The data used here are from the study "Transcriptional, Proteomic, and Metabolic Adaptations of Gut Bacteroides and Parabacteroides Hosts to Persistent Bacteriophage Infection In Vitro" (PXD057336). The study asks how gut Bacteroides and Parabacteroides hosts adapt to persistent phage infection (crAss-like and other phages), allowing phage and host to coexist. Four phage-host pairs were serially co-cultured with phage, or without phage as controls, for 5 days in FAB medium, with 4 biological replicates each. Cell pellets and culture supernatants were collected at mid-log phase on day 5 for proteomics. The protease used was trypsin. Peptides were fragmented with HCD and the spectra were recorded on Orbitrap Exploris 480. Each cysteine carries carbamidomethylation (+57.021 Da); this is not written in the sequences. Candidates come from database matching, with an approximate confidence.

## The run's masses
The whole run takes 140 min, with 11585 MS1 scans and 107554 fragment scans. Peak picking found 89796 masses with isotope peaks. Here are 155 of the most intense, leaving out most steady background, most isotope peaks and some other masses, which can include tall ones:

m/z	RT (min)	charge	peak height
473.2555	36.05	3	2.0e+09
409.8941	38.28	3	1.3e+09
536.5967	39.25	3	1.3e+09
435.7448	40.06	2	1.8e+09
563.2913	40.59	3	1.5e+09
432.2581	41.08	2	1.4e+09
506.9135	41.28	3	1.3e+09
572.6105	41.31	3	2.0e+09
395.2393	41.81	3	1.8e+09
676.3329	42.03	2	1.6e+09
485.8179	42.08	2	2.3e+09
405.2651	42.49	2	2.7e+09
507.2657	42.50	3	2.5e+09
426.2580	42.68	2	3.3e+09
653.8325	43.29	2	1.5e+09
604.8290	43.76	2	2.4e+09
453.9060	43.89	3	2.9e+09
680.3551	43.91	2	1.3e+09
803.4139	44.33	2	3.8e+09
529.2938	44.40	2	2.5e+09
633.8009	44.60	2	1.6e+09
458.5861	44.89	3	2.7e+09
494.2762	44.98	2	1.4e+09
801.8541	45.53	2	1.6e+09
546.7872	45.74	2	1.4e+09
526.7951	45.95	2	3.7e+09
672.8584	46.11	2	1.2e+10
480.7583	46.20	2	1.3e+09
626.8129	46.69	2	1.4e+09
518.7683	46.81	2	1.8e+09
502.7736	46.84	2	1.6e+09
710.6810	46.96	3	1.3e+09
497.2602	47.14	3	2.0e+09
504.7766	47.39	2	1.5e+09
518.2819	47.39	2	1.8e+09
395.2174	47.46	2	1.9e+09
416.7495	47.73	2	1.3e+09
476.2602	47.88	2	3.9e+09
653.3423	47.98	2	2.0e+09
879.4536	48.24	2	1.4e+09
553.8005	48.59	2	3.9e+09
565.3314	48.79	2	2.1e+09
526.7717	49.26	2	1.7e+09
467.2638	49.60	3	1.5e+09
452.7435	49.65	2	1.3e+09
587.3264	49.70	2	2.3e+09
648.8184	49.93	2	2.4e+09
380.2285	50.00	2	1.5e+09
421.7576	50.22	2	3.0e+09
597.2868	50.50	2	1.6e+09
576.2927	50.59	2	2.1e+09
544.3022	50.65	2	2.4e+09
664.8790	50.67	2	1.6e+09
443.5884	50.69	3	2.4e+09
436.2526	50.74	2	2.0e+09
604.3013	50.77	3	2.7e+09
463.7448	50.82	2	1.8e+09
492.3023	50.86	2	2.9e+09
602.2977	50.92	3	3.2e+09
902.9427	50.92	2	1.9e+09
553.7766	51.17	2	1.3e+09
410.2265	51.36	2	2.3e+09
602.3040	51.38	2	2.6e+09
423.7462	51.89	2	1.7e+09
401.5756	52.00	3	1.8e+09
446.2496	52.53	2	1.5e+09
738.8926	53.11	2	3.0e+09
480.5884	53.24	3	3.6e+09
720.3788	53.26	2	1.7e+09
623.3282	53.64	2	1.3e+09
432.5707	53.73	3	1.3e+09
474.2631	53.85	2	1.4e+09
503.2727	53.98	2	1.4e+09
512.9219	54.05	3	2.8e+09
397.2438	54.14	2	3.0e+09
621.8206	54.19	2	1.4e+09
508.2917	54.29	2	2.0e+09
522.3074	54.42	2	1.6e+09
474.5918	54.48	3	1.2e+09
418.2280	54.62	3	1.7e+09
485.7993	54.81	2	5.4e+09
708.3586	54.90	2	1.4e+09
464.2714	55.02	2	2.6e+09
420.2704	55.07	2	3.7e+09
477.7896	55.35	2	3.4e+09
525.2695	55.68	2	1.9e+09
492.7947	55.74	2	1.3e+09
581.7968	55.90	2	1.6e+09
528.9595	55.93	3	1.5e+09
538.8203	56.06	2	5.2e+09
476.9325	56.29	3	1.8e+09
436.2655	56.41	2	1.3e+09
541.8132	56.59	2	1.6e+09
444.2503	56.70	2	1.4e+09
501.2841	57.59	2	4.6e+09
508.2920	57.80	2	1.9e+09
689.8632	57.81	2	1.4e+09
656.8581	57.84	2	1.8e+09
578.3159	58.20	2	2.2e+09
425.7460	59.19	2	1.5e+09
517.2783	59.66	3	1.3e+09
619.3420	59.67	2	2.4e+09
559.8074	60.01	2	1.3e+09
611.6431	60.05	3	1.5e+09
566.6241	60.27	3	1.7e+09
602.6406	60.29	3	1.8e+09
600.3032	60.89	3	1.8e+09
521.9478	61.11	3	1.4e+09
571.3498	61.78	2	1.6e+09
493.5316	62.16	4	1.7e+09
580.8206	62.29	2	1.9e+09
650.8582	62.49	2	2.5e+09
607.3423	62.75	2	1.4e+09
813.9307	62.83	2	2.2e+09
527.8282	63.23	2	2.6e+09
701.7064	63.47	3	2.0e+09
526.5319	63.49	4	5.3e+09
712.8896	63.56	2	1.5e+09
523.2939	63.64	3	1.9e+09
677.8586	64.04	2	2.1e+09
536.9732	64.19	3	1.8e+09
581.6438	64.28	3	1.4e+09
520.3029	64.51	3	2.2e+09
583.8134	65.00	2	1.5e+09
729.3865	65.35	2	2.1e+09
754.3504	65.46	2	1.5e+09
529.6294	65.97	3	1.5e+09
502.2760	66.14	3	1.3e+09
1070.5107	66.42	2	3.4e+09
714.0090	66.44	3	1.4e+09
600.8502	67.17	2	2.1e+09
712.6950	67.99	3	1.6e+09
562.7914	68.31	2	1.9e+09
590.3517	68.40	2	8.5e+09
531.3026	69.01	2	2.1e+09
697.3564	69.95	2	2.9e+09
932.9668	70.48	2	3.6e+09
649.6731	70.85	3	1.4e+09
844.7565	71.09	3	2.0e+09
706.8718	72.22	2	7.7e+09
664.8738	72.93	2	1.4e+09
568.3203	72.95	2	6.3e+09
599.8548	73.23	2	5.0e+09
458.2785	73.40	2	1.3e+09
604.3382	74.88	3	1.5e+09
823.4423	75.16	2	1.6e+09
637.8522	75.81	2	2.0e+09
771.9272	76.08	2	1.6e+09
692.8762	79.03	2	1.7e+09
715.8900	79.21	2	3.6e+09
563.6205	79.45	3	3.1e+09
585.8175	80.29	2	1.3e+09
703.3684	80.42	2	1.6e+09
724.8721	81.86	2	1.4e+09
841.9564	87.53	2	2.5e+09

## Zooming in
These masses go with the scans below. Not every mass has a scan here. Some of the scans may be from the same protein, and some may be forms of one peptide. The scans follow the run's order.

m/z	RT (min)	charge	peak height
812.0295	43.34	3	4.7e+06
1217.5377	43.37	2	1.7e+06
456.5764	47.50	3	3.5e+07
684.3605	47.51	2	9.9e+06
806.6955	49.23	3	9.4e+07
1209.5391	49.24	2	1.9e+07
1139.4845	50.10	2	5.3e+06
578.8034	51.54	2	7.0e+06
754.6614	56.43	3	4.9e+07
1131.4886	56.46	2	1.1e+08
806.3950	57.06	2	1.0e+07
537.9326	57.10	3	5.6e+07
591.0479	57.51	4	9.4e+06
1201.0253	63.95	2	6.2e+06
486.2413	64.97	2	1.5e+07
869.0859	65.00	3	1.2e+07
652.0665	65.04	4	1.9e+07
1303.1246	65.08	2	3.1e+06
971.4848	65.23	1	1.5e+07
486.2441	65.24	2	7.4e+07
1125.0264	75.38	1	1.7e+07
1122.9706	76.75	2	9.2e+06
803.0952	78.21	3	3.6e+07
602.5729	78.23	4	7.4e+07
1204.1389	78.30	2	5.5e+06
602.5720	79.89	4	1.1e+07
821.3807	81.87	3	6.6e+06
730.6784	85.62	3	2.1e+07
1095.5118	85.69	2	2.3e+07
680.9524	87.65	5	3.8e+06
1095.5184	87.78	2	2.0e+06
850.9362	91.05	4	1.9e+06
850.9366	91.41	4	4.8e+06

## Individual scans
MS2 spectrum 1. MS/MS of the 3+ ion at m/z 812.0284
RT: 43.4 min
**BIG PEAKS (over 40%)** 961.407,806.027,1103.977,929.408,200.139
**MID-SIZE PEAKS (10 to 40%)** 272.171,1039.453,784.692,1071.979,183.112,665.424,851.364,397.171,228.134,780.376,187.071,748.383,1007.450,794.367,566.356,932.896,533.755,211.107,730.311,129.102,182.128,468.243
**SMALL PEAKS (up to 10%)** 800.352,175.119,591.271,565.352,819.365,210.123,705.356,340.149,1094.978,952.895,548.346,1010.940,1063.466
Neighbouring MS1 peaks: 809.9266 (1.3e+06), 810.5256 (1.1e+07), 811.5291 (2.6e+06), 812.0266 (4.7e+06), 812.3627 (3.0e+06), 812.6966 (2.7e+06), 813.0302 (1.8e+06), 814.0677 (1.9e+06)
Marked peaks: 175.119 [y1], 533.755 [y9 2+], 591.271 [y10 2+], 730.311 [y12 2+], 851.364 [y14 2+], 932.896 [y15 2+], 961.407 [y16 2+], 1010.940 [y17 2+], 1039.453 [y18 2+], 1103.977 [y19 2+], 228.134 [b2], 819.365 [y14-CH4SO 2+], 929.408 [y16-CH4SO 2+], 952.895 [y16-NH3 2+], 1007.450 [y18-CH4SO 2+], 1071.979 [y19-CH4SO 2+], 210.123 [b2-H2O], 211.107 [b2-NH3], 340.149 [b3-NH3], 397.171 [b4-NH3], 200.139 [a2], 806.027 [parent-H2O 3+], 187.071 [EG internal]
First choice: QVEGVGYNQYDDSM[+15.9949]TASQNRR, 99%

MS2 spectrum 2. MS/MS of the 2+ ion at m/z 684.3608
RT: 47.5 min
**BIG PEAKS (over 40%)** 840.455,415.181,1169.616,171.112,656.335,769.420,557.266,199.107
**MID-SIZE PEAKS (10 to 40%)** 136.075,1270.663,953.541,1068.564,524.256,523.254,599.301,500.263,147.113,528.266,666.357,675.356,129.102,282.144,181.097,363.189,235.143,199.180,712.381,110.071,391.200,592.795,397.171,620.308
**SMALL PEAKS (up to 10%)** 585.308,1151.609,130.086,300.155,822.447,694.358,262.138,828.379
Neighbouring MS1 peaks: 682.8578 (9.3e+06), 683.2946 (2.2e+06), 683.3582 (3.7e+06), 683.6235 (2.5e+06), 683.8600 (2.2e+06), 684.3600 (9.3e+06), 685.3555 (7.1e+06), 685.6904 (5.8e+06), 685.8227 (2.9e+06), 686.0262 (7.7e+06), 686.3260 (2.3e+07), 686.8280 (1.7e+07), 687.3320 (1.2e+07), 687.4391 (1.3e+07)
Marked peaks: 147.113 [y1], 262.138 [y2], 363.189 [y3], 557.266 [y5], 656.335 [y6], 769.420 [y7], 840.455 [y8], 953.541 [y9], 1068.564 [y10], 1169.616 [y11], 585.308 [y11 2+], 1270.663 [y12], 199.107 [b2], 300.155 [b3], 415.181 [b4], 528.266 [b5], 599.301 [b6], 712.381 [b7], 129.102 [y1-H2O], 130.086 [y1-NH3], 822.447 [y8-H2O], 1151.609 [y11-H2O], 181.097 [b2-H2O], 282.144 [b3-H2O], 397.171 [b4-H2O], 171.112 [a2], 675.356 [parent-H2O 2+], 110.071 [H immonium]
First choice: PTTDIAIVGHTDK, 99%

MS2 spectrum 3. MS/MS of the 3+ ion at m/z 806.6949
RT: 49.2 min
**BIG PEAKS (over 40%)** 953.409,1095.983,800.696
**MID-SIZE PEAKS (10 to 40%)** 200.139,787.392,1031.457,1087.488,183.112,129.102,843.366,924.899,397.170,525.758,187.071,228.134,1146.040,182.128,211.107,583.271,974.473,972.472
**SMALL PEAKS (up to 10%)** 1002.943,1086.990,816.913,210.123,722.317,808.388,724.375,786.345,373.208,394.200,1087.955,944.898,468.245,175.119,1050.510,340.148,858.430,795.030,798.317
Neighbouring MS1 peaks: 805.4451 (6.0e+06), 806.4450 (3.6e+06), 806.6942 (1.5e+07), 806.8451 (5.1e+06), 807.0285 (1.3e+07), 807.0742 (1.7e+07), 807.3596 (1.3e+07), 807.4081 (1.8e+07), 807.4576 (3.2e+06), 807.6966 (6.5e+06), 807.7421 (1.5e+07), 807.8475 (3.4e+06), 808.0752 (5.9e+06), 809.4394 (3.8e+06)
Relative to scan 1, the neutral mass is about 16.00 Da lighter. The peaks in common include that scan's b2 and y1. Shifted by that mass, divided by the ion's charge: that scan's y9 2+ to 525.758, y10 2+ to 583.271, y12 2+ to 722.317, y14 2+ to 843.366, y15 2+ to 924.899.
Marked peaks: 175.119 [y1], 1050.510 [y9], 525.758 [y9 2+], 583.271 [y10 2+], 722.317 [y12 2+], 786.345 [y13 2+], 843.366 [y14 2+], 924.899 [y15 2+], 953.409 [y16 2+], 1002.943 [y17 2+], 1031.457 [y18 2+], 1095.983 [y19 2+], 228.134 [b2], 944.898 [y16-NH3 2+], 210.123 [b2-H2O], 211.107 [b2-NH3], 340.148 [b3-NH3], 397.170 [b4-NH3], 200.139 [a2], 800.696 [parent-H2O 3+], 187.071 [EG internal]
First choice: QVEGVGYNQYDDSMTASQNRR, 99%

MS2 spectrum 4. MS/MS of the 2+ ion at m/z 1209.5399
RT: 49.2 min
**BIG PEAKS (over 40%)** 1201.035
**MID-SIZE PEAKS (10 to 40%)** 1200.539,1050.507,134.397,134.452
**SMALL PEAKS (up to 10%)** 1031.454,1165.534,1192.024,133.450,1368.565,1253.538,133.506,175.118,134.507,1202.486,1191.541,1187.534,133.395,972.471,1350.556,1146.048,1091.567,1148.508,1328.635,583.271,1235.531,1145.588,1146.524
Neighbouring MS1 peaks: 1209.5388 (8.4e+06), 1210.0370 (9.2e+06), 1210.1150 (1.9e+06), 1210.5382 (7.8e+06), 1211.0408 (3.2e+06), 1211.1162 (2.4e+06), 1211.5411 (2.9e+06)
The same neutral mass as scan 3, at another charge and at about the same time. Shared peaks include scan 3's y1, y9, y10 2+ and y18 2+.
Marked peaks: 175.118 [y1], 1050.507 [y9], 1165.534 [y10], 583.271 [y10 2+], 1031.454 [y18 2+], 1253.538 [b11], 1368.565 [b12], 1148.508 [y10-NH3], 1235.531 [b11-H2O], 1350.556 [b12-H2O], 1200.539 [parent-H2O 2+], 1201.035 [parent-H2O 2+ isotope]
First choice: QVEGVGYNQYDDSMTASQNRR, 60%

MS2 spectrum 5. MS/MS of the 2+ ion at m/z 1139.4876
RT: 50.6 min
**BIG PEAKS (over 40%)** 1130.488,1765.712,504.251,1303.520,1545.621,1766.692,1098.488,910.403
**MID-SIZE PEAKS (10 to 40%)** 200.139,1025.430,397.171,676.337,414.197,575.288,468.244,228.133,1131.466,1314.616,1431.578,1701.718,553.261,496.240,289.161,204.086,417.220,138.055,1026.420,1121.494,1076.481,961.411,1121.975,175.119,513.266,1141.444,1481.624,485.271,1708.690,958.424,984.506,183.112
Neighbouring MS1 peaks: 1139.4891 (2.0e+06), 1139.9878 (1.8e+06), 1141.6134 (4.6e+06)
Compared with scan 3, this peptide measures about 140.10 Da lighter. Shared peaks include that scan's b2 and y1. Moved by the same mass: scan 3's y9 to 910.403 (y8 here).
Marked peaks: 175.119 [y1], 289.161 [y2], 417.220 [y3], 504.251 [y4], 575.288 [y5], 676.337 [y6], 910.403 [y8], 1025.430 [y9], 1303.520 [y11], 1431.578 [y12], 1545.621 [y13], 1708.690 [y14], 1765.712 [y15], 228.133 [b2], 414.197 [b4], 513.266 [b5], 1481.624 [y13-CH4SO], 1701.718 [y15-CH4SO], 397.171 [b4-NH3], 496.240 [b5-NH3], 553.261 [b6-NH3], 958.424 [b9-NH3], 1121.494 [b10-NH3], 200.139 [a2], 485.271 [a5], 1130.488 [parent-H2O 2+]
First choice: QVEGVGYNQYDDSM[+15.9949]TASQNR, 99%

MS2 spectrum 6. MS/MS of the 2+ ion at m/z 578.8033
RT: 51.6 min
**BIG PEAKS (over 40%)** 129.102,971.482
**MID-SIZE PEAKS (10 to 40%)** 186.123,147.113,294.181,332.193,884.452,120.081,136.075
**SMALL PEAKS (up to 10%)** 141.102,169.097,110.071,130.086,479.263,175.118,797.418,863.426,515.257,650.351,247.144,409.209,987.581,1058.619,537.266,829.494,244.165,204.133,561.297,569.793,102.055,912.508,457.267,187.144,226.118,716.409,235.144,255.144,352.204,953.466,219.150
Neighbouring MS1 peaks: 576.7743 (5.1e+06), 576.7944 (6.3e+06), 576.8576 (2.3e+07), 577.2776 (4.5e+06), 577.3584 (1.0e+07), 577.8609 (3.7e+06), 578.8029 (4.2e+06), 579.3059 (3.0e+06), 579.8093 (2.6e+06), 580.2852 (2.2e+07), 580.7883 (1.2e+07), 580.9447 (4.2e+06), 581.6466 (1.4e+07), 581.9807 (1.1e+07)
Marked peaks: 147.113 [y1], 294.181 [y2], 409.209 [y3], 537.266 [y4], 650.351 [y5], 797.418 [y6], 884.452 [y7], 971.482 [y8], 186.123 [b2], 863.426 [b8], 129.102 [y1-H2O], 130.086 [y1-NH3], 953.466 [y8-H2O], 169.097 [b2-NH3], 255.144 [b3-H2O], 569.793 [parent-H2O 2+], 120.081 [F immonium]
First choice: GKSSFLQDFK, 99%

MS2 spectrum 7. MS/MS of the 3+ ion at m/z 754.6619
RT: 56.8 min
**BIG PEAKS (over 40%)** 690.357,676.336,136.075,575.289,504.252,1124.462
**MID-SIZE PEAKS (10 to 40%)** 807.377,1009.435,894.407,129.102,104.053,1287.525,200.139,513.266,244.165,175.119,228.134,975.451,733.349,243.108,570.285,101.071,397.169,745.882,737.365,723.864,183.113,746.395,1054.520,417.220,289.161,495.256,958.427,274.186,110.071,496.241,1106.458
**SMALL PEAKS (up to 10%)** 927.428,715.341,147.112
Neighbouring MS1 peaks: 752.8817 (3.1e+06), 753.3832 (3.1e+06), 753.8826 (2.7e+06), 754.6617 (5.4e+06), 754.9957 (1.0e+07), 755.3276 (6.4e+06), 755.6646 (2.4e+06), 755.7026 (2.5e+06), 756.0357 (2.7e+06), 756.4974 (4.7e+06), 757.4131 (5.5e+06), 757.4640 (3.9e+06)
Compared with scan 5, this peptide measures about 16.00 Da lighter. Recurring here: scan 5's b2, b5, y1, y2, y3, y4, y5 and y6. Moved by the same mass: that scan's y8 to 894.407, y9 to 1009.435, y11 to 1287.525.
Marked peaks: 175.119 [y1], 289.161 [y2], 417.220 [y3], 504.252 [y4], 575.289 [y5], 676.336 [y6], 807.377 [y7], 894.407 [y8], 1009.435 [y9], 1124.462 [y10], 1287.525 [y11], 228.134 [b2], 513.266 [b5], 570.285 [b6], 733.349 [b7], 975.451 [b9], 1106.458 [y10-H2O], 397.169 [b4-NH3], 495.256 [b5-H2O], 496.241 [b5-NH3], 715.341 [b7-H2O], 958.427 [b9-NH3], 101.071 [a1], 200.139 [a2], 243.108 [NQ internal], 104.053 [M immonium], 136.075 [Y immonium]
First choice: QVEGVGYNQYDDSMTASQNR, 99%

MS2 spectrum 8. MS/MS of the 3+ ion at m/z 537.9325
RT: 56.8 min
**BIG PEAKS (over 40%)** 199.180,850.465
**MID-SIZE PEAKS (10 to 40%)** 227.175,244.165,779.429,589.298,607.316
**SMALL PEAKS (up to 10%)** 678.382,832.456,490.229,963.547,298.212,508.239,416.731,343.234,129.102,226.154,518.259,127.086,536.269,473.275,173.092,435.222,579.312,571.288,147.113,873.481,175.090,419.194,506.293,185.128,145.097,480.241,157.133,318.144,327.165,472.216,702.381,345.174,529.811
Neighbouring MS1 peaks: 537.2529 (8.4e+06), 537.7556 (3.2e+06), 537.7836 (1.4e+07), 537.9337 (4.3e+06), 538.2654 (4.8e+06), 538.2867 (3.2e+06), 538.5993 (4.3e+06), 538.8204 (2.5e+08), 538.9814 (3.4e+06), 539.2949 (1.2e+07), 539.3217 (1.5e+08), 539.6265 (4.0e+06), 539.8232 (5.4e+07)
Marked peaks: 147.113 [y1], 129.102 [y1-H2O], 345.174 [y3-H2O], 173.092 [y3-H2O 2+]
First choice: EDPTTDIAIVGHTDK, 60%
Likely co-fragmented peptide: LIATATYVPK [z=2] - 227.175 [b2], 244.165 [y2], 298.212 [b3], 343.234 [y3], 506.293 [y4], 678.382 [y6], 779.429 [y7], 850.465 [y8], 963.547 [y9]

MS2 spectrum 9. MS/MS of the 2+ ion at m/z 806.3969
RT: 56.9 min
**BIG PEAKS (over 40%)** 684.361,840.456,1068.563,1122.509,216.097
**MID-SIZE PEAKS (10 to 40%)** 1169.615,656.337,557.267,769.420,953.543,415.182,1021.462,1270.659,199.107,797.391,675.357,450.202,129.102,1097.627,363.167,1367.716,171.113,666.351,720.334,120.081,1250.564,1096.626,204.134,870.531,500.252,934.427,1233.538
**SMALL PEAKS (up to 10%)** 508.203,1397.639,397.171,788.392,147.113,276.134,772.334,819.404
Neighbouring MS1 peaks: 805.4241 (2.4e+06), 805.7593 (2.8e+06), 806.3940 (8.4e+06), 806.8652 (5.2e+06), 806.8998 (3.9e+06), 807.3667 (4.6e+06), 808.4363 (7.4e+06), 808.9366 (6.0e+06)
Against scan 2, this peptide measures about 244.07 Da heavier. The peaks in common include scan 2's y5, y6, y7, y8, y9, y10, y11 and y12. Moved by the same mass: scan 2's b5 to 772.334 (b7 here).
Marked peaks: 147.113 [y1], 557.267 [y5], 656.337 [y6], 769.420 [y7], 840.456 [y8], 953.543 [y9], 1068.563 [y10], 1169.615 [y11], 1270.659 [y12], 1367.716 [y13], 684.361 [y13 2+], 772.334 [b7], 129.102 [y1-H2O], 675.357 [y13-H2O 2+], 797.391 [parent-H2O 2+], 171.113 [PT-CO internal], 199.107 [PT internal], 415.182 [DPTT internal]
First choice: EDPTTDIAIVGHTDK, 99%
Likely co-fragmented peptide: TNFQTSDVNGVMDGK [z=2] - 204.134 [y2], 216.097 [b2], 363.167 [b3], 450.202 [y4], 720.334 [y7], 819.404 [y8], 934.427 [y9], 1021.462 [y10], 1122.509 [y11], 1250.564 [y12], 1397.639 [y13]

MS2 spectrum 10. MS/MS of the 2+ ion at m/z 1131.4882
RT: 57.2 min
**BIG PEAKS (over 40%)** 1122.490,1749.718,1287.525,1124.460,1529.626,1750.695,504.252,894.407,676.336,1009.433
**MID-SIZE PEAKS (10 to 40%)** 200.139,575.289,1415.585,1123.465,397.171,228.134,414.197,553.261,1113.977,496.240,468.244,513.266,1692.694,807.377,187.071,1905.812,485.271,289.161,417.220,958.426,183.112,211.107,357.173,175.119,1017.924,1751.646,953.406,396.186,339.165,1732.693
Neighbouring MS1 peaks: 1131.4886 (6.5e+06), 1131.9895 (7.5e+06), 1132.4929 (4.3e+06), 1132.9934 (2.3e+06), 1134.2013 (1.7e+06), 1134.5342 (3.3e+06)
Same neutral mass as scan 7, in a different charge state and at about the same time. Shared peaks include scan 7's y4, y5, y6, y7, y8, y9, y10 and y11.
Marked peaks: 175.119 [y1], 289.161 [y2], 417.220 [y3], 504.252 [y4], 575.289 [y5], 676.336 [y6], 807.377 [y7], 894.407 [y8], 1009.433 [y9], 1124.460 [y10], 1287.525 [y11], 1415.585 [y12], 1529.626 [y13], 1692.694 [y14], 1749.718 [y15], 1905.812 [y17], 953.406 [y17 2+], 1017.924 [y18 2+], 228.134 [b2], 357.173 [b3], 414.197 [b4], 513.266 [b5], 1732.693 [y15-NH3], 211.107 [b2-NH3], 339.165 [b3-H2O], 396.186 [b4-H2O], 397.171 [b4-NH3], 496.240 [b5-NH3], 553.261 [b6-NH3], 958.426 [b9-NH3], 200.139 [a2], 485.271 [a5], 1122.490 [parent-H2O 2+], 187.071 [EG internal]
First choice: QVEGVGYNQYDDSMTASQNR, 99%

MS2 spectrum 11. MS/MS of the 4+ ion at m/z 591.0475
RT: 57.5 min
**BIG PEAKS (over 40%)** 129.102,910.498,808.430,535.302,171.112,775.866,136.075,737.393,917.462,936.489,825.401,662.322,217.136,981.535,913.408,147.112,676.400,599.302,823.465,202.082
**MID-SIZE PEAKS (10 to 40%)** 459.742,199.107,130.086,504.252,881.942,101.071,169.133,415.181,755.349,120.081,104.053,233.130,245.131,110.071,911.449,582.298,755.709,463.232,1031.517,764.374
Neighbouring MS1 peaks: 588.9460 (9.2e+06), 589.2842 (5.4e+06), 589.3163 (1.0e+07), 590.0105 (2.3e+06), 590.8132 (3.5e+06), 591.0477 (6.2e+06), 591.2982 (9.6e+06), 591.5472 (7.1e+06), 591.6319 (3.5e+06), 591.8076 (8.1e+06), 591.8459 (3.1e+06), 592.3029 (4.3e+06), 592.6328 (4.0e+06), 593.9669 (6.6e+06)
Relative to scan 2, the neutral mass is about 993.45 Da heavier. The peaks in common include scan 2's b2, b4, b6 and y1.
Marked peaks: 147.112 [y1], 463.232 [y4], 913.408 [y8], 775.866 [y14 2+], 825.401 [y15 2+], 881.942 [y16 2+], 917.462 [y17 2+], 1031.517 [y19 2+], 199.107 [b2], 415.181 [b4], 599.302 [b6], 129.102 [y1-H2O], 130.086 [y1-NH3], 171.112 [a2], 104.053 [M immonium], 110.071 [H immonium], 136.075 [Y immonium]
First choice: PTTDIAIVGHTDKVGTYEANMK, 99%

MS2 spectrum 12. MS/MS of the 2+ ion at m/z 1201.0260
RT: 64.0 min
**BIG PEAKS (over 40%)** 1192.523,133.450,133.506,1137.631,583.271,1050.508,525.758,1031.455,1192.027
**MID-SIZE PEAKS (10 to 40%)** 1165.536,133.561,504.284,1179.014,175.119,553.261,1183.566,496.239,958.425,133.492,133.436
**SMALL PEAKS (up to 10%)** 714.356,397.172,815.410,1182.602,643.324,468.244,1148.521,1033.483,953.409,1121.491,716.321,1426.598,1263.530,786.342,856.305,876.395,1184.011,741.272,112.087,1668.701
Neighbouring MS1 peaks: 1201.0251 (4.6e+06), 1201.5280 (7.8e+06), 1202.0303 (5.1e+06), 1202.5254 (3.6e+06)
Compared with scan 3, this peptide measures about 17.03 Da lighter. Recurring here: scan 3's y1, y9, y10 2+, y13 2+, y16 2+ and y18 2+.
Marked peaks: 175.119 [y1], 1050.508 [y9], 1165.536 [y10], 583.271 [y10 2+], 786.342 [y13 2+], 953.409 [y16 2+], 1031.455 [y18 2+], 397.172 [b4], 496.239 [b5], 553.261 [b6], 716.321 [b7], 958.425 [b9], 1121.491 [b10], 643.324 [y5-NH3], 714.356 [y6-NH3], 815.410 [y7-NH3], 1033.483 [y9-NH3], 1263.530 [y11-NH3], 1426.598 [y12-NH3], 1668.701 [y14-NH3], 468.244 [a5], 1192.027 [parent-H2O 2+], 1192.523 [parent-NH3 2+], 112.087 [R-NH3 immonium]
First choice: [-17.0265]-QVEGVGYNQYDDSMTASQNRR, 99%

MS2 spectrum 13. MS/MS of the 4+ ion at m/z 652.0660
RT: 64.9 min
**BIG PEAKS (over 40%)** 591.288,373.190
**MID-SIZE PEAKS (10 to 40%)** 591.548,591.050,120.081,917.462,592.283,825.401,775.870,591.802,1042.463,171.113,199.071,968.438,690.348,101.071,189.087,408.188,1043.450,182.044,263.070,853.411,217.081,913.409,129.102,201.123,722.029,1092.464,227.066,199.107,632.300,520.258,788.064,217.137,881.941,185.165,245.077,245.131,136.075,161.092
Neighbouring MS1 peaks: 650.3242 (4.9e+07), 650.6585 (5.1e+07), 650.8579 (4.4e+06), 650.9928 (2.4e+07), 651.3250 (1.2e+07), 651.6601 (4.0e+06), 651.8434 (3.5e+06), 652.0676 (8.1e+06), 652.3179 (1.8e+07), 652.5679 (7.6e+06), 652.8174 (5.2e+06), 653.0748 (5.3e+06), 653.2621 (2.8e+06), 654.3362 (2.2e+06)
Against scan 11, the neutral mass is about 244.07 Da heavier. Recurring here: that scan's y8, y14 2+, y15 2+, y16 2+ and y17 2+.
Marked peaks: 913.409 [y8], 775.870 [y14 2+], 825.401 [y15 2+], 881.941 [y16 2+], 917.462 [y17 2+], 591.050 [y22 4+], 245.077 [b2], 129.102 [y1-H2O], 227.066 [b2-H2O], 217.081 [a2], 136.075 [Y immonium]
First choice: EDPTTDIAIVGHTDKVGTYEANMK, 90%

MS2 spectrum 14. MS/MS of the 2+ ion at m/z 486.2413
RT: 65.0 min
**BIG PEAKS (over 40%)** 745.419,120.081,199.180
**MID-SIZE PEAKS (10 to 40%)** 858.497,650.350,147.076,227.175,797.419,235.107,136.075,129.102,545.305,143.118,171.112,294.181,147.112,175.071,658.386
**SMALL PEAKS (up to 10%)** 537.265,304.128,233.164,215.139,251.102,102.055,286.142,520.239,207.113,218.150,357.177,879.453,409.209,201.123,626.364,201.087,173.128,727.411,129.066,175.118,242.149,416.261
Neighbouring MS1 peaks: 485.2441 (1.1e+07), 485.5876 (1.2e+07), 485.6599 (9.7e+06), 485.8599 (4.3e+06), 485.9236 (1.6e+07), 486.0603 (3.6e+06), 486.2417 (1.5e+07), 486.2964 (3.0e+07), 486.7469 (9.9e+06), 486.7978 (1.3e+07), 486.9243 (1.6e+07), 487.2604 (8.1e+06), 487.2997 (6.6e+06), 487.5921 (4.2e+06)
Relative to scan 6, the neutral mass is about 185.12 Da lighter. Recurring here: that scan's y1, y2, y3, y4, y5 and y6.
Marked peaks: 147.112 [y1], 294.181 [y2], 409.209 [y3], 537.265 [y4], 650.350 [y5], 797.419 [y6], 175.071 [b2], 129.102 [y1-H2O], 520.239 [y4-NH3], 304.128 [b3-H2O], 147.076 [a2], 357.177 [LQD internal], 120.081 [F immonium]
First choice: SSFLQDFK, 90%

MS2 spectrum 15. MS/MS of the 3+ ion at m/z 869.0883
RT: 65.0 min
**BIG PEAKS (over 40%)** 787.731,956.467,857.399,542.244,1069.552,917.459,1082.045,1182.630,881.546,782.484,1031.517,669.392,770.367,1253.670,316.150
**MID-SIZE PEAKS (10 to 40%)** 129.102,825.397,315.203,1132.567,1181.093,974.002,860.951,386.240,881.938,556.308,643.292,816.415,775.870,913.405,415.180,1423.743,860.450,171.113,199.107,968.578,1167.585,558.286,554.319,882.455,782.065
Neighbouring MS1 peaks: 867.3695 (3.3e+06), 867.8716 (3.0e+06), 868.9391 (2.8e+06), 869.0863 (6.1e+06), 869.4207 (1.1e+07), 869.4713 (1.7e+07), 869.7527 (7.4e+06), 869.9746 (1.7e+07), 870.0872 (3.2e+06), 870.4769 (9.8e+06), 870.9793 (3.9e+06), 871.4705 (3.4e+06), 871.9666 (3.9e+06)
The same neutral mass as scan 13, at another charge and at about the same time. Shared peaks include that scan's y8, y14 2+, y15 2+, y16 2+ and y17 2+.
Marked peaks: 913.405 [y8], 775.870 [y14 2+], 825.397 [y15 2+], 881.938 [y16 2+], 917.459 [y17 2+], 974.002 [y18 2+], 1031.517 [y19 2+], 1082.045 [y20 2+], 1132.567 [y21 2+], 1181.093 [y22 2+], 787.731 [y22 3+], 956.467 [b9], 129.102 [y1-H2O], 415.180 [DPTT internal]
First choice: EDPTTDIAIVGHTDKVGTYEANMK, 90%
Likely co-fragmented peptide: KNELALIVSPDGDAPAK [z=2] - 315.203 [y3], 386.240 [y4], 556.308 [b5], 558.286 [y6], 669.392 [b6], 770.367 [y8], 857.399 [y9], 881.546 [b8], 968.578 [b9], 1069.552 [y11], 1182.630 [y12], 1253.670 [y13], 1423.743 [b14]

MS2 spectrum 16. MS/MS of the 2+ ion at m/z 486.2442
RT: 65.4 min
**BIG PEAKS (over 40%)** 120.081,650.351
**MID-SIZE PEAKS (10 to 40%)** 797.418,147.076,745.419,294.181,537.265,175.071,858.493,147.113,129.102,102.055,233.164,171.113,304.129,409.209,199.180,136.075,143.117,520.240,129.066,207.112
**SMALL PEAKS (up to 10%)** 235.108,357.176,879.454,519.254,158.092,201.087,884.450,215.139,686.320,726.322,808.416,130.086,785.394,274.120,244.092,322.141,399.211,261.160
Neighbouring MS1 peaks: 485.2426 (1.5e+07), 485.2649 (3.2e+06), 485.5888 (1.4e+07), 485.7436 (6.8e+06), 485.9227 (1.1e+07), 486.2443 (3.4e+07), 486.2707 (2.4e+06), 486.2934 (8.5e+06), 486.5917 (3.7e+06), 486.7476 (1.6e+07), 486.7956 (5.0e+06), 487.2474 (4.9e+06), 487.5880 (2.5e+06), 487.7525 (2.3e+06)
Same precursor as scan 14 and at about the same time. Recurring here: that scan's b2, y1, y2, y3, y4, y5 and y6.
Marked peaks: 147.113 [y1], 294.181 [y2], 409.209 [y3], 537.265 [y4], 650.351 [y5], 797.418 [y6], 399.211 [y6 2+], 884.450 [y7], 175.071 [b2], 322.141 [b3], 129.102 [y1-H2O], 130.086 [y1-NH3], 519.254 [y4-H2O], 520.240 [y4-NH3], 304.129 [b3-H2O], 147.076 [a2], 207.112 [SF-CO internal], 233.164 [FL-CO internal], 235.108 [SF internal], 244.092 [QD internal], 261.160 [FL internal], 357.176 [LQD internal], 120.081 [F immonium]
First choice: SSFLQDFK, 99%

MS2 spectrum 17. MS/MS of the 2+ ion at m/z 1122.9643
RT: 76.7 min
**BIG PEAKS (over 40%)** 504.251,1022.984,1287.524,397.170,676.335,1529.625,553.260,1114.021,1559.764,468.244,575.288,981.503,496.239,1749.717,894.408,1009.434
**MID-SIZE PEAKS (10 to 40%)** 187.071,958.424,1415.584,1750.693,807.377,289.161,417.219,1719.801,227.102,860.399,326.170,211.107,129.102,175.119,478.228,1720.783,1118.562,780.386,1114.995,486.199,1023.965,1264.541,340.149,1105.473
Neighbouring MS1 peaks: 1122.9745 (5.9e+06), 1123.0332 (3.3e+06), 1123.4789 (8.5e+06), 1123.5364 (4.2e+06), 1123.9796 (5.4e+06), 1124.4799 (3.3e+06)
Relative to scan 10, this peptide measures about 17.05 Da lighter. Recurring here: scan 10's y6, y7, y8, y9, y11, y12, y13 and y15.
Marked peaks: 175.119 [y1], 289.161 [y2], 417.219 [y3], 504.251 [y4], 575.288 [y5], 676.335 [y6], 807.377 [y7], 894.408 [y8], 1009.434 [y9], 1287.524 [y11], 1415.584 [y12], 1529.625 [y13], 1749.717 [y15], 211.107 [b2], 340.149 [b3], 397.170 [b4], 496.239 [b5], 553.260 [b6], 958.424 [b9], 478.228 [b5-H2O], 468.244 [a5], 187.071 [EG internal]
First choice: [-17.0265]-QVEGVGYNQYDDSMTASQNR, 90%
Likely co-fragmented peptide: EAPEVCPACLHPQAYFEVK [z=2] - 981.503 [y8], 1118.562 [y9], 1264.541 [b11], 1559.764 [y13], 1719.801 [y14]

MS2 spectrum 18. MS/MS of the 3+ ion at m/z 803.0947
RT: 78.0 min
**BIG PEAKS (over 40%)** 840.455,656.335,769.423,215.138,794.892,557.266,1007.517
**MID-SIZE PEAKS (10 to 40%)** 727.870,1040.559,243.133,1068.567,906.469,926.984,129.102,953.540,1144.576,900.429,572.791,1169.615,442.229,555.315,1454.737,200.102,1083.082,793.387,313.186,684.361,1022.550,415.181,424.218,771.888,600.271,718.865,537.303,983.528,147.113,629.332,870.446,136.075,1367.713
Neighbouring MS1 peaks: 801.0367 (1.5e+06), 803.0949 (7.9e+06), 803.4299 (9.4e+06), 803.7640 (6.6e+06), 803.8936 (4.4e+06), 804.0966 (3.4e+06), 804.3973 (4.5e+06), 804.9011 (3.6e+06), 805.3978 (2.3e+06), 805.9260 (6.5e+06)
Relative to scan 9, the neutral mass is about 795.48 Da heavier. The peaks in common include scan 9's y6, y7, y8, y9, y10, y11, y13 and y13 2+.
Marked peaks: 147.113 [y1], 557.266 [y5], 656.335 [y6], 769.423 [y7], 840.455 [y8], 953.540 [y9], 1068.567 [y10], 1169.615 [y11], 1367.713 [y13], 684.361 [y13 2+], 870.446 [y16 2+], 926.984 [y17 2+], 983.528 [y18 2+], 1083.082 [y20 2+], 243.133 [b2], 442.229 [b4], 555.315 [b5], 1040.559 [b9], 1454.737 [b13], 727.870 [b13 2+], 129.102 [y1-H2O], 424.218 [b4-H2O], 537.303 [b5-H2O], 1022.550 [b9-H2O], 718.865 [b13-H2O 2+], 215.138 [a2], 200.102 [AQ internal], 313.186 [LAQ internal], 415.181 [DPTT internal]
First choice: ELAQILKEDPTTDIAIVGHTDK, 99%
Likely co-fragmented peptide: YADLHTIMTDAISR [z=2] - 793.387 [y7], 906.469 [y8], 1007.517 [y9], 1144.576 [y10]

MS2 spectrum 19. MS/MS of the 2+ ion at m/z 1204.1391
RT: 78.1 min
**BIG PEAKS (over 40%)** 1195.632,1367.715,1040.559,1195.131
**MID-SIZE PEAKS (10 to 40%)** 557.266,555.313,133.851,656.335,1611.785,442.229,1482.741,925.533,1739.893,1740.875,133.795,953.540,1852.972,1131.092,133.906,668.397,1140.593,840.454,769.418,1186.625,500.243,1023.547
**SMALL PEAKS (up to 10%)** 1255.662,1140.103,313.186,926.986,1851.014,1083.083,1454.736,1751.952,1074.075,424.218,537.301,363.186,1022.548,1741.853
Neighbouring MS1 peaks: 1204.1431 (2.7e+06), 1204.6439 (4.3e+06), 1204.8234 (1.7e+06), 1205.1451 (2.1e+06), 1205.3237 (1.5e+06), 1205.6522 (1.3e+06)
Same neutral mass as scan 18, at another charge and at about the same time. Shared peaks include that scan's y5, y6, y7, y8, y9, y13, y17 2+ and y20 2+.
Marked peaks: 363.186 [y3], 500.243 [y4], 557.266 [y5], 656.335 [y6], 769.418 [y7], 840.454 [y8], 953.540 [y9], 1367.715 [y13], 1482.741 [y14], 1611.785 [y15], 1739.893 [y16], 1852.972 [y17], 926.986 [y17 2+], 1083.083 [y20 2+], 442.229 [b4], 555.313 [b5], 668.397 [b6], 925.533 [b8], 1040.559 [b9], 1454.736 [b13], 1751.952 [b16], 1851.014 [b17], 1131.092 [b21 2+], 1074.075 [y20-H2O 2+], 424.218 [b4-H2O], 537.301 [b5-H2O], 1022.548 [b9-H2O], 1195.131 [parent-H2O 2+], 1195.632 [parent-NH3 2+], 313.186 [LAQ internal]
First choice: ELAQILKEDPTTDIAIVGHTDK, 99%

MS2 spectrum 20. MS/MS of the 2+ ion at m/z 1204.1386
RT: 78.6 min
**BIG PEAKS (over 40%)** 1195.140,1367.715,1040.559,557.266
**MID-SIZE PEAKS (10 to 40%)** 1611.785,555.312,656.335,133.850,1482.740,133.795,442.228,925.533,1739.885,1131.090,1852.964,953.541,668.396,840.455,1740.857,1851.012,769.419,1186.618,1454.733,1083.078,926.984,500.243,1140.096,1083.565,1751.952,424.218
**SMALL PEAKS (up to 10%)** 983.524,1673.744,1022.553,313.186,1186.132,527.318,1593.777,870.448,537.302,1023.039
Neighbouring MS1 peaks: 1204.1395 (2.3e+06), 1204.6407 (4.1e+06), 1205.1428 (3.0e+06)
The same neutral mass as scan 18, in a different charge state. The peaks in common include scan 18's y7, y8, y9, y13, y16 2+, y17 2+, y18 2+ and y20 2+.
Marked peaks: 500.243 [y4], 557.266 [y5], 656.335 [y6], 769.419 [y7], 840.455 [y8], 953.541 [y9], 1367.715 [y13], 1482.740 [y14], 1611.785 [y15], 1739.885 [y16], 870.448 [y16 2+], 1852.964 [y17], 926.984 [y17 2+], 983.524 [y18 2+], 1083.078 [y20 2+], 442.228 [b4], 555.312 [b5], 668.396 [b6], 925.533 [b8], 1040.559 [b9], 1454.733 [b13], 1751.952 [b16], 1851.012 [b17], 1023.039 [b19 2+], 1131.090 [b21 2+], 1593.777 [y15-H2O], 424.218 [b4-H2O], 537.302 [b5-H2O], 1022.553 [b9-H2O], 527.318 [a5], 1195.140 [parent-H2O 2+], 313.186 [LAQ internal]
First choice: ELAQILKEDPTTDIAIVGHTDK, 99%

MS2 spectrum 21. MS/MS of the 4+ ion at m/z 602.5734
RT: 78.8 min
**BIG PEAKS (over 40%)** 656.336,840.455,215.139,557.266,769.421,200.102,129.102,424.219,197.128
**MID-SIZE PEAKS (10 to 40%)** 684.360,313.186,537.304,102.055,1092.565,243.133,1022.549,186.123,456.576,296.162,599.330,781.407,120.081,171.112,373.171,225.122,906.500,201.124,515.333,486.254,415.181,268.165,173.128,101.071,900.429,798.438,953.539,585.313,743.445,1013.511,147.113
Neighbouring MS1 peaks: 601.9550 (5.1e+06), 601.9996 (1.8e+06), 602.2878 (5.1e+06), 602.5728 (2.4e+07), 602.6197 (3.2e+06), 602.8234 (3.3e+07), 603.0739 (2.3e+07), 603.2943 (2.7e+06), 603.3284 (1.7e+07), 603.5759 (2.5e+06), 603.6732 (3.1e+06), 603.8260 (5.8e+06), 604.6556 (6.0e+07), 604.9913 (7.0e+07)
The same neutral mass as scan 19, at another charge. The peaks in common include that scan's y5, y6, y7, y8 and y9.
Marked peaks: 147.113 [y1], 557.266 [y5], 656.336 [y6], 769.421 [y7], 840.455 [y8], 953.539 [y9], 585.313 [y11 2+], 684.360 [y13 2+], 456.576 [y13 3+], 243.133 [b2], 129.102 [y1-H2O], 225.122 [b2-H2O], 296.162 [b3-H2O], 537.304 [b5-H2O], 1022.549 [b9-H2O], 102.055 [a1], 215.139 [a2], 200.102 [AQ internal], 313.186 [LAQ internal], 373.171 [KED internal], 415.181 [DPTT internal], 486.254 [LKED internal], 101.071 [Q immonium]
First choice: ELAQILKEDPTTDIAIVGHTDK, 90%

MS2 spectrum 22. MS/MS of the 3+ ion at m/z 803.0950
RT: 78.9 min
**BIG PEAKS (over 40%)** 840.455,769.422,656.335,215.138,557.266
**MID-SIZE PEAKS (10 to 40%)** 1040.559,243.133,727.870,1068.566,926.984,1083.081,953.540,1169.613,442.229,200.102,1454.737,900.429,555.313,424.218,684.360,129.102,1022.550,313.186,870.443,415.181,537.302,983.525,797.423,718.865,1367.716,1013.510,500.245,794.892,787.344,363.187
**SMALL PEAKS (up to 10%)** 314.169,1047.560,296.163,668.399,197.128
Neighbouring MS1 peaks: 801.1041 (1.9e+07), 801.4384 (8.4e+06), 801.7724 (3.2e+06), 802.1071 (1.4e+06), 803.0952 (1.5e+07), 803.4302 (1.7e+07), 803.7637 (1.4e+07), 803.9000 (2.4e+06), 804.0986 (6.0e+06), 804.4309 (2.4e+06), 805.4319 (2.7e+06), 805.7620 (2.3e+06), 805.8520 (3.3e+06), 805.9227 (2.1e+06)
The same neutral mass as scan 19, in a different charge state. The peaks in common include scan 19's y5, y6, y7, y8, y9, y13, y17 2+ and y20 2+.
Marked peaks: 363.187 [y3], 500.245 [y4], 557.266 [y5], 656.335 [y6], 769.422 [y7], 840.455 [y8], 953.540 [y9], 1068.566 [y10], 1169.613 [y11], 1367.716 [y13], 684.360 [y13 2+], 870.443 [y16 2+], 926.984 [y17 2+], 983.525 [y18 2+], 1047.560 [y19 2+], 1083.081 [y20 2+], 243.133 [b2], 314.169 [b3], 442.229 [b4], 555.313 [b5], 668.399 [b6], 1040.559 [b9], 1454.737 [b13], 727.870 [b13 2+], 129.102 [y1-H2O], 296.163 [b3-H2O], 424.218 [b4-H2O], 537.302 [b5-H2O], 1022.550 [b9-H2O], 718.865 [b13-H2O 2+], 215.138 [a2], 797.423 [parent-NH3 3+], 200.102 [AQ internal], 313.186 [LAQ internal], 415.181 [DPTT internal]
First choice: ELAQILKEDPTTDIAIVGHTDK, 99%

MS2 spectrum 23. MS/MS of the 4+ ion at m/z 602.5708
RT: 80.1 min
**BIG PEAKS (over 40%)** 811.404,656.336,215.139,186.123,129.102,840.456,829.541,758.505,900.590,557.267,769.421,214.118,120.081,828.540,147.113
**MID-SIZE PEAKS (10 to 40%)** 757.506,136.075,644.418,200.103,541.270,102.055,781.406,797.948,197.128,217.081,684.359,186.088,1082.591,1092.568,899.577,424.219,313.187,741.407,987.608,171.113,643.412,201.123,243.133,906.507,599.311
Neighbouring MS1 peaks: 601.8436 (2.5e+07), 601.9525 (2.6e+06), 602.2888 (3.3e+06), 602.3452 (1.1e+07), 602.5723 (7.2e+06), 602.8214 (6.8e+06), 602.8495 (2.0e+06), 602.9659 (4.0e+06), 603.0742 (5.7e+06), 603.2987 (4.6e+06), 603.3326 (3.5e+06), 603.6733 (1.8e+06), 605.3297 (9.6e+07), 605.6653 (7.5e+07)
The same neutral mass as scan 18, at another charge, but 2 min later. The peaks in common include that scan's b2, y1, y5, y6, y7, y8 and y13 2+.
Marked peaks: 147.113 [y1], 557.267 [y5], 656.336 [y6], 769.421 [y7], 840.456 [y8], 684.359 [y13 2+], 243.133 [b2], 129.102 [y1-H2O], 102.055 [a1], 215.139 [a2], 313.187 [LAQ internal]
First choice: ELAQILKEDPTTDIAIVGHTDK, 90%

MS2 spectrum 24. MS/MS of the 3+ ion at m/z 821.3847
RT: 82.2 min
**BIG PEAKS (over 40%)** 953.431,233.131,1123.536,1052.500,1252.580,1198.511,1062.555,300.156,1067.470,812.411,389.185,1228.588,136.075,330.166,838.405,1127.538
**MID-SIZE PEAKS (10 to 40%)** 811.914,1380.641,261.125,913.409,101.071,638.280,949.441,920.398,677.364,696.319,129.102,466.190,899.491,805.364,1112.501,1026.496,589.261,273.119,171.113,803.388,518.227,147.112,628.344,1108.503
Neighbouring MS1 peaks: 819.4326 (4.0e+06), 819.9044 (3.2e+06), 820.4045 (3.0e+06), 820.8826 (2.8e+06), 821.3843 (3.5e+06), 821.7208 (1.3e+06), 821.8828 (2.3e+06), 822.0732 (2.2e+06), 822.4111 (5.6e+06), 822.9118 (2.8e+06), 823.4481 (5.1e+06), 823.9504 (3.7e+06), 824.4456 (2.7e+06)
Marked peaks: 147.112 [y1], 677.364 [y6], 1108.503 [y10], 949.441 [b8], 1112.501 [b9], 129.102 [y1-H2O], 805.364 [y14-NH3 2+], 101.071 [Q immonium], 136.075 [Y immonium]
First choice: DRAYTVENYLQDCGVSPAQFK as its M+1 isotope, 80%

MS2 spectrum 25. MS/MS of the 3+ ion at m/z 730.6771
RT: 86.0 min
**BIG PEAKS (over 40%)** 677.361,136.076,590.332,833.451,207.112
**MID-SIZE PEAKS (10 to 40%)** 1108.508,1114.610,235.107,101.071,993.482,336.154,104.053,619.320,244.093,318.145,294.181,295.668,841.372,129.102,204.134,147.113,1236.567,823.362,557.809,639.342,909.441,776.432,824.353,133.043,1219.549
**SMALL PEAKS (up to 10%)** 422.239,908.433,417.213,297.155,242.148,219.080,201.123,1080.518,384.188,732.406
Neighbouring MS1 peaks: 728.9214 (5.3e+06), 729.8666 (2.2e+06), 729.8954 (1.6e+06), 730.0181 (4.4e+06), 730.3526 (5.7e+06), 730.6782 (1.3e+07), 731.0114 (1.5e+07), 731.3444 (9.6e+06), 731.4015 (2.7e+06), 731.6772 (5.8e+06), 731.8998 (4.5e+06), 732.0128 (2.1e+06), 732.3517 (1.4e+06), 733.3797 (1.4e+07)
Marked peaks: 147.113 [y1], 294.181 [y2], 422.239 [y3], 590.332 [y5], 295.668 [y5 2+], 677.361 [y6], 776.432 [y7], 833.451 [y8], 993.482 [y9], 1108.508 [y10], 1236.567 [y11], 235.107 [b2], 336.154 [b3], 841.372 [b7], 129.102 [y1-H2O], 1219.549 [y11-NH3], 318.145 [b3-H2O], 417.213 [b4-H2O], 823.362 [b7-H2O], 824.353 [b7-NH3], 207.112 [a2], 201.123 [TV internal], 242.148 [LQ internal], 244.093 [EN internal], 297.155 [PAQ internal], 384.188 [SPAQ internal], 101.071 [Q immonium], 133.043 [C(cam) immonium], 136.076 [Y immonium]
First choice: AYTVENYLQDCGVSPAQFK, 99%

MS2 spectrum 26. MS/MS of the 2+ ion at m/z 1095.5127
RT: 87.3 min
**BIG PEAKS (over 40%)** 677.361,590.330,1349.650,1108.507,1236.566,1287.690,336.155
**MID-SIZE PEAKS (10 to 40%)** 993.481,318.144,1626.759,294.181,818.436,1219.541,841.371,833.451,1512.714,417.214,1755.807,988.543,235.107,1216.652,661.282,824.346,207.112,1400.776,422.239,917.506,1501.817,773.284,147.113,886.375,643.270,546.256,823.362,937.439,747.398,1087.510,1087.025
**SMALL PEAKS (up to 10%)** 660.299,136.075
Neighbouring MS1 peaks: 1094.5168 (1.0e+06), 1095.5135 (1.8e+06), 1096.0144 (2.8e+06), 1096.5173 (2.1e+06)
Same neutral mass as scan 25, at another charge. The peaks in common include scan 25's y2, y3, y5, y6, y8, y9, y10 and y11.
Marked peaks: 147.113 [y1], 294.181 [y2], 422.239 [y3], 590.330 [y5], 677.361 [y6], 833.451 [y8], 993.481 [y9], 1108.507 [y10], 1236.566 [y11], 1349.650 [y12], 1512.714 [y13], 1626.759 [y14], 1755.807 [y15], 235.107 [b2], 336.155 [b3], 841.371 [b7], 1219.541 [y11-NH3], 318.144 [b3-H2O], 417.214 [b4-H2O], 546.256 [b5-H2O], 660.299 [b6-H2O], 661.282 [b6-NH3], 823.362 [b7-H2O], 824.346 [b7-NH3], 207.112 [a2], 136.075 [Y immonium]
First choice: AYTVENYLQDCGVSPAQFK, 99%

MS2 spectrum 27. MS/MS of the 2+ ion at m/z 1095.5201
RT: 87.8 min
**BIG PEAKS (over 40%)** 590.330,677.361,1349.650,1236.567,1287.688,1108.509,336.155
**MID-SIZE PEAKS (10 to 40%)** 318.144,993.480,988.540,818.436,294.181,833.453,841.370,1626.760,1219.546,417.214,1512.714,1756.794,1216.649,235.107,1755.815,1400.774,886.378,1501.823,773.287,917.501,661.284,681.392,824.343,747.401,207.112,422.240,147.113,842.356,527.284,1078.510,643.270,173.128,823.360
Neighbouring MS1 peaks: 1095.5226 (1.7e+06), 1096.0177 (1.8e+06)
Same precursor as scan 26 and at about the same time. Recurring here: that scan's y6, y8, y9, y10, y11, y12, y13 and y14.
Marked peaks: 147.113 [y1], 294.181 [y2], 422.240 [y3], 590.330 [y5], 677.361 [y6], 833.453 [y8], 993.480 [y9], 1108.509 [y10], 1236.567 [y11], 1349.650 [y12], 1512.714 [y13], 1626.760 [y14], 235.107 [b2], 336.155 [b3], 841.370 [b7], 1219.546 [y11-NH3], 318.144 [b3-H2O], 417.214 [b4-H2O], 661.284 [b6-NH3], 823.360 [b7-H2O], 824.343 [b7-NH3], 207.112 [a2]
First choice: AYTVENYLQDCGVSPAQFK, 90%

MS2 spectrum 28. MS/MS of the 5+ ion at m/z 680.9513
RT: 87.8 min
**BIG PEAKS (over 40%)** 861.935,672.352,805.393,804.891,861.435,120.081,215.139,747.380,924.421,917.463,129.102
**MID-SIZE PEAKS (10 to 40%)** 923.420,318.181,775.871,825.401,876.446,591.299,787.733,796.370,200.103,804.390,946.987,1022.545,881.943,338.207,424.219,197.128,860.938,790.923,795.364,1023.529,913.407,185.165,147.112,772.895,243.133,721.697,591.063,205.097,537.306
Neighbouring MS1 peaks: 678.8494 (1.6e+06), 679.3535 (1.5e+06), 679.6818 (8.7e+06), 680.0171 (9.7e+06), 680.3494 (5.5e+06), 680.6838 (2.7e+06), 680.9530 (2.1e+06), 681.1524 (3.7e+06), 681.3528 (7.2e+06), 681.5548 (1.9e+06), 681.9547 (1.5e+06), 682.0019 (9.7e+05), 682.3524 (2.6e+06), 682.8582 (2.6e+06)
Compared with scan 15, the neutral mass is about 795.48 Da heavier. Shared peaks include scan 15's y8, y14 2+, y15 2+, y16 2+, y17 2+ and y22 3+.
Marked peaks: 147.112 [y1], 913.407 [y8], 775.871 [y14 2+], 825.401 [y15 2+], 881.943 [y16 2+], 917.463 [y17 2+], 721.697 [y20 3+], 787.733 [y22 3+], 243.133 [b2], 129.102 [y1-H2O], 424.219 [b4-H2O], 537.306 [b5-H2O], 1022.545 [b9-H2O], 1023.529 [b9-NH3], 215.139 [a2]
First choice: ELAQILKEDPTTDIAIVGHTDKVGTYEANMK, 90%

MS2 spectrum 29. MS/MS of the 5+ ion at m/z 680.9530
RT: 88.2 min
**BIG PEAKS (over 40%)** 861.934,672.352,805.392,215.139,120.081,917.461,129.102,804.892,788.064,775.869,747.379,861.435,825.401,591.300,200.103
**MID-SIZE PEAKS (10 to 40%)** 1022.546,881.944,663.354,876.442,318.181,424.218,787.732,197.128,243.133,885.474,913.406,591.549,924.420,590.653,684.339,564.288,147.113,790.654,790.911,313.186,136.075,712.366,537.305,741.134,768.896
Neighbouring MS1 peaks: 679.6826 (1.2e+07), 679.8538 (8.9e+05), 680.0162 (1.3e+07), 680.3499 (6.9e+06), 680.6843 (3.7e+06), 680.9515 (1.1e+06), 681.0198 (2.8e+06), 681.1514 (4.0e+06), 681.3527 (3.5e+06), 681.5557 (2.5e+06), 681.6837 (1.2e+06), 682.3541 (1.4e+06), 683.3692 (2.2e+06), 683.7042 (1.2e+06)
Same precursor as scan 28 and at about the same time. Recurring here: that scan's b2, y1, y8, y14 2+, y15 2+, y16 2+, y17 2+ and y22 3+.
Marked peaks: 147.113 [y1], 913.406 [y8], 775.869 [y14 2+], 825.401 [y15 2+], 881.944 [y16 2+], 917.461 [y17 2+], 787.732 [y22 3+], 243.133 [b2], 129.102 [y1-H2O], 424.218 [b4-H2O], 537.305 [b5-H2O], 1022.546 [b9-H2O], 215.139 [a2], 313.186 [LAQ internal], 136.075 [Y immonium], 788.064 [y22 3+ isotope]
First choice: ELAQILKEDPTTDIAIVGHTDKVGTYEANMK, 90%

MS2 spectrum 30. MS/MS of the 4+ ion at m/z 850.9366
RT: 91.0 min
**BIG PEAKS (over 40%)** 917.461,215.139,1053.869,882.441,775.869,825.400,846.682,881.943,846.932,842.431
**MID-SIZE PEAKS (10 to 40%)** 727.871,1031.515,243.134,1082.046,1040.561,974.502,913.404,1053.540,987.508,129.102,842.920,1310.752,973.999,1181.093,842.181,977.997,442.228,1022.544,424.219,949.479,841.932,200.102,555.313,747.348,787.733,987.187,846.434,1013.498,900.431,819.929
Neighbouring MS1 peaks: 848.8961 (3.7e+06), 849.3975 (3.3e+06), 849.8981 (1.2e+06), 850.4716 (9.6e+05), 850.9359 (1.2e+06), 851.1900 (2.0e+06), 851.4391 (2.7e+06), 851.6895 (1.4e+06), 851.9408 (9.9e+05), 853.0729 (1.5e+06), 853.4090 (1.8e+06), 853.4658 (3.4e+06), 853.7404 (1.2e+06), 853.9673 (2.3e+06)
The same neutral mass as scan 28, at another charge, but 3 min later. Recurring here: that scan's b2, y8, y14 2+, y15 2+, y16 2+, y17 2+ and y22 3+.
Marked peaks: 913.404 [y8], 747.348 [y13 2+], 775.869 [y14 2+], 825.400 [y15 2+], 881.943 [y16 2+], 917.461 [y17 2+], 973.999 [y18 2+], 1031.515 [y19 2+], 1082.046 [y20 2+], 1181.093 [y22 2+], 787.733 [y22 3+], 949.479 [y26 3+], 1053.540 [y29 3+], 243.134 [b2], 442.228 [b4], 555.313 [b5], 1040.561 [b9], 727.871 [b13 2+], 819.929 [b15 2+], 129.102 [y1-H2O], 424.219 [b4-H2O], 1022.544 [b9-H2O], 215.139 [a2], 846.434 [parent-H2O 4+], 846.682 [parent-NH3 4+], 200.102 [AQ internal], 846.932 [parent-NH3 4+ isotope], 882.441 [y16 2+ isotope], 974.502 [y18 2+ isotope], 1053.869 [y29 3+ isotope]
First choice: ELAQILKEDPTTDIAIVGHTDKVGTYEANMK, 90%

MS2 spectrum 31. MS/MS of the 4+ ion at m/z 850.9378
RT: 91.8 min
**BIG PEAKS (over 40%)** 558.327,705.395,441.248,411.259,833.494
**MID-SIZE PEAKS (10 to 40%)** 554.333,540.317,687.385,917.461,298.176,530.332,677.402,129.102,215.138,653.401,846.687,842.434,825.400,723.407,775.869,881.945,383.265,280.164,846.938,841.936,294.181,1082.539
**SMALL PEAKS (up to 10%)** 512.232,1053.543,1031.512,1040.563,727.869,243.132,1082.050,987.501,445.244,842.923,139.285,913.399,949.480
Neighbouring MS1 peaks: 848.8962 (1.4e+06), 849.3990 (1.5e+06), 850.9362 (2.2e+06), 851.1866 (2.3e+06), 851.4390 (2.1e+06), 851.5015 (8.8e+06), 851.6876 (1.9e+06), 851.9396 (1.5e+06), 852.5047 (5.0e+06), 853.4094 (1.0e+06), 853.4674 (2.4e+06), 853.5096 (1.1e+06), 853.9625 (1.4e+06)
Same neutral mass as scan 28, in a different charge state, but 4 min later. Shared peaks include that scan's b2, y8, y14 2+, y15 2+, y16 2+ and y17 2+.
Marked peaks: 913.399 [y8], 775.869 [y14 2+], 825.400 [y15 2+], 881.945 [y16 2+], 917.461 [y17 2+], 1031.512 [y19 2+], 1082.050 [y20 2+], 949.480 [y26 3+], 1053.543 [y29 3+], 243.132 [b2], 1040.563 [b9], 727.869 [b13 2+], 129.102 [y1-H2O], 215.138 [a2], 846.687 [parent-NH3 4+], 846.938 [parent-NH3 4+ isotope]
First choice: ELAQILKEDPTTDIAIVGHTDKVGTYEANMK, 90%

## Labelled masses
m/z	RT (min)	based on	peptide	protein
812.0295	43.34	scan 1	QVEGVGYNQYDDSM[+15.9949]TASQNRR	OmpA family protein (A0A414LKV0)
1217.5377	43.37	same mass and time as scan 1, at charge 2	QVEGVGYNQYDDSM[+15.9949]TASQNRR	OmpA family protein (A0A414LKV0)
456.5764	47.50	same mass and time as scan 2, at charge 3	PTTDIAIVGHTDK	OmpA family protein (A0A414LKV0)
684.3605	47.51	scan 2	PTTDIAIVGHTDK	OmpA family protein (A0A414LKV0)
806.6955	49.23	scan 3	QVEGVGYNQYDDSMTASQNRR	OmpA family protein (A0A414LKV0)
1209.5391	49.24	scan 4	QVEGVGYNQYDDSMTASQNRR (uncertain)	OmpA family protein (A0A414LKV0), if the peptide is right
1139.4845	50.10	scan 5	QVEGVGYNQYDDSM[+15.9949]TASQNR	OmpA family protein (A0A414LKV0)
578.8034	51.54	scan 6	GKSSFLQDFK	mscL
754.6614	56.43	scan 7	QVEGVGYNQYDDSMTASQNR	OmpA family protein (A0A414LKV0)
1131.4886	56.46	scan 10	QVEGVGYNQYDDSMTASQNR	OmpA family protein (A0A414LKV0)
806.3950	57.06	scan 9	EDPTTDIAIVGHTDK	OmpA family protein (A0A414LKV0)
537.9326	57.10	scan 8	EDPTTDIAIVGHTDK (uncertain)	OmpA family protein (A0A414LKV0), if the peptide is right
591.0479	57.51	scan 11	PTTDIAIVGHTDKVGTYEANMK	OmpA family protein (A0A414LKV0)
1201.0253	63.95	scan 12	[-17.0265]-QVEGVGYNQYDDSMTASQNRR	OmpA family protein (A0A414LKV0)
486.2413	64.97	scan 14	SSFLQDFK	mscL
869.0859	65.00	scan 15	EDPTTDIAIVGHTDKVGTYEANMK	OmpA family protein (A0A414LKV0)
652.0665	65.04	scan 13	EDPTTDIAIVGHTDKVGTYEANMK	OmpA family protein (A0A414LKV0)
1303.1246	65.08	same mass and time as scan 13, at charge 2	EDPTTDIAIVGHTDKVGTYEANMK	OmpA family protein (A0A414LKV0)
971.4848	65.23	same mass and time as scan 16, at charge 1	SSFLQDFK	mscL
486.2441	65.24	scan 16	SSFLQDFK	mscL
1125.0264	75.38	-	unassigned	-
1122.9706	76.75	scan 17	[-17.0265]-QVEGVGYNQYDDSMTASQNR	OmpA family protein (A0A414LKV0)
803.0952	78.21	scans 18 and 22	ELAQILKEDPTTDIAIVGHTDK	OmpA family protein (A0A414LKV0)
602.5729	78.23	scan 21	ELAQILKEDPTTDIAIVGHTDK	OmpA family protein (A0A414LKV0)
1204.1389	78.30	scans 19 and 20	ELAQILKEDPTTDIAIVGHTDK	OmpA family protein (A0A414LKV0)
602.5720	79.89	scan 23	ELAQILKEDPTTDIAIVGHTDK	OmpA family protein (A0A414LKV0)
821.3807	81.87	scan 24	DRAYTVENYLQDCGVSPAQFK as its M+1 isotope (uncertain)	OmpA family protein (A0A414LKV0), if the peptide is right
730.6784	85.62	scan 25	AYTVENYLQDCGVSPAQFK	OmpA family protein (A0A414LKV0)
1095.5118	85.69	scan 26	AYTVENYLQDCGVSPAQFK	OmpA family protein (A0A414LKV0)
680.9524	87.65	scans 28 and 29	ELAQILKEDPTTDIAIVGHTDKVGTYEANMK	OmpA family protein (A0A414LKV0)
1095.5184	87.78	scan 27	AYTVENYLQDCGVSPAQFK	OmpA family protein (A0A414LKV0)
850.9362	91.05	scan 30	ELAQILKEDPTTDIAIVGHTDKVGTYEANMK	OmpA family protein (A0A414LKV0)
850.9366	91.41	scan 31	ELAQILKEDPTTDIAIVGHTDKVGTYEANMK	OmpA family protein (A0A414LKV0)

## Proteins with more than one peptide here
- Scans 1, 2, 3, 5, 7, 9, 10, 11, 12, 13, 15, 17, 18, 19, 20, 21, 22, 23, 25, 26, 27, 28, 29, 30 and 31: 9 peptides of OmpA family protein (DW712_00665, A0A414LKV0, Bacteroides intestinalis). These scans cover residues 130-160 and 166-205 of its 224 residues. Scans 4, 8 and 24 may belong here too.
- Scans 6, 14 and 16: 2 peptides of Large-conductance mechanosensitive channel (mscL, A0A139LUZ3, Bacteroides intestinalis). These scans cover residues 5-14 of its 148 residues.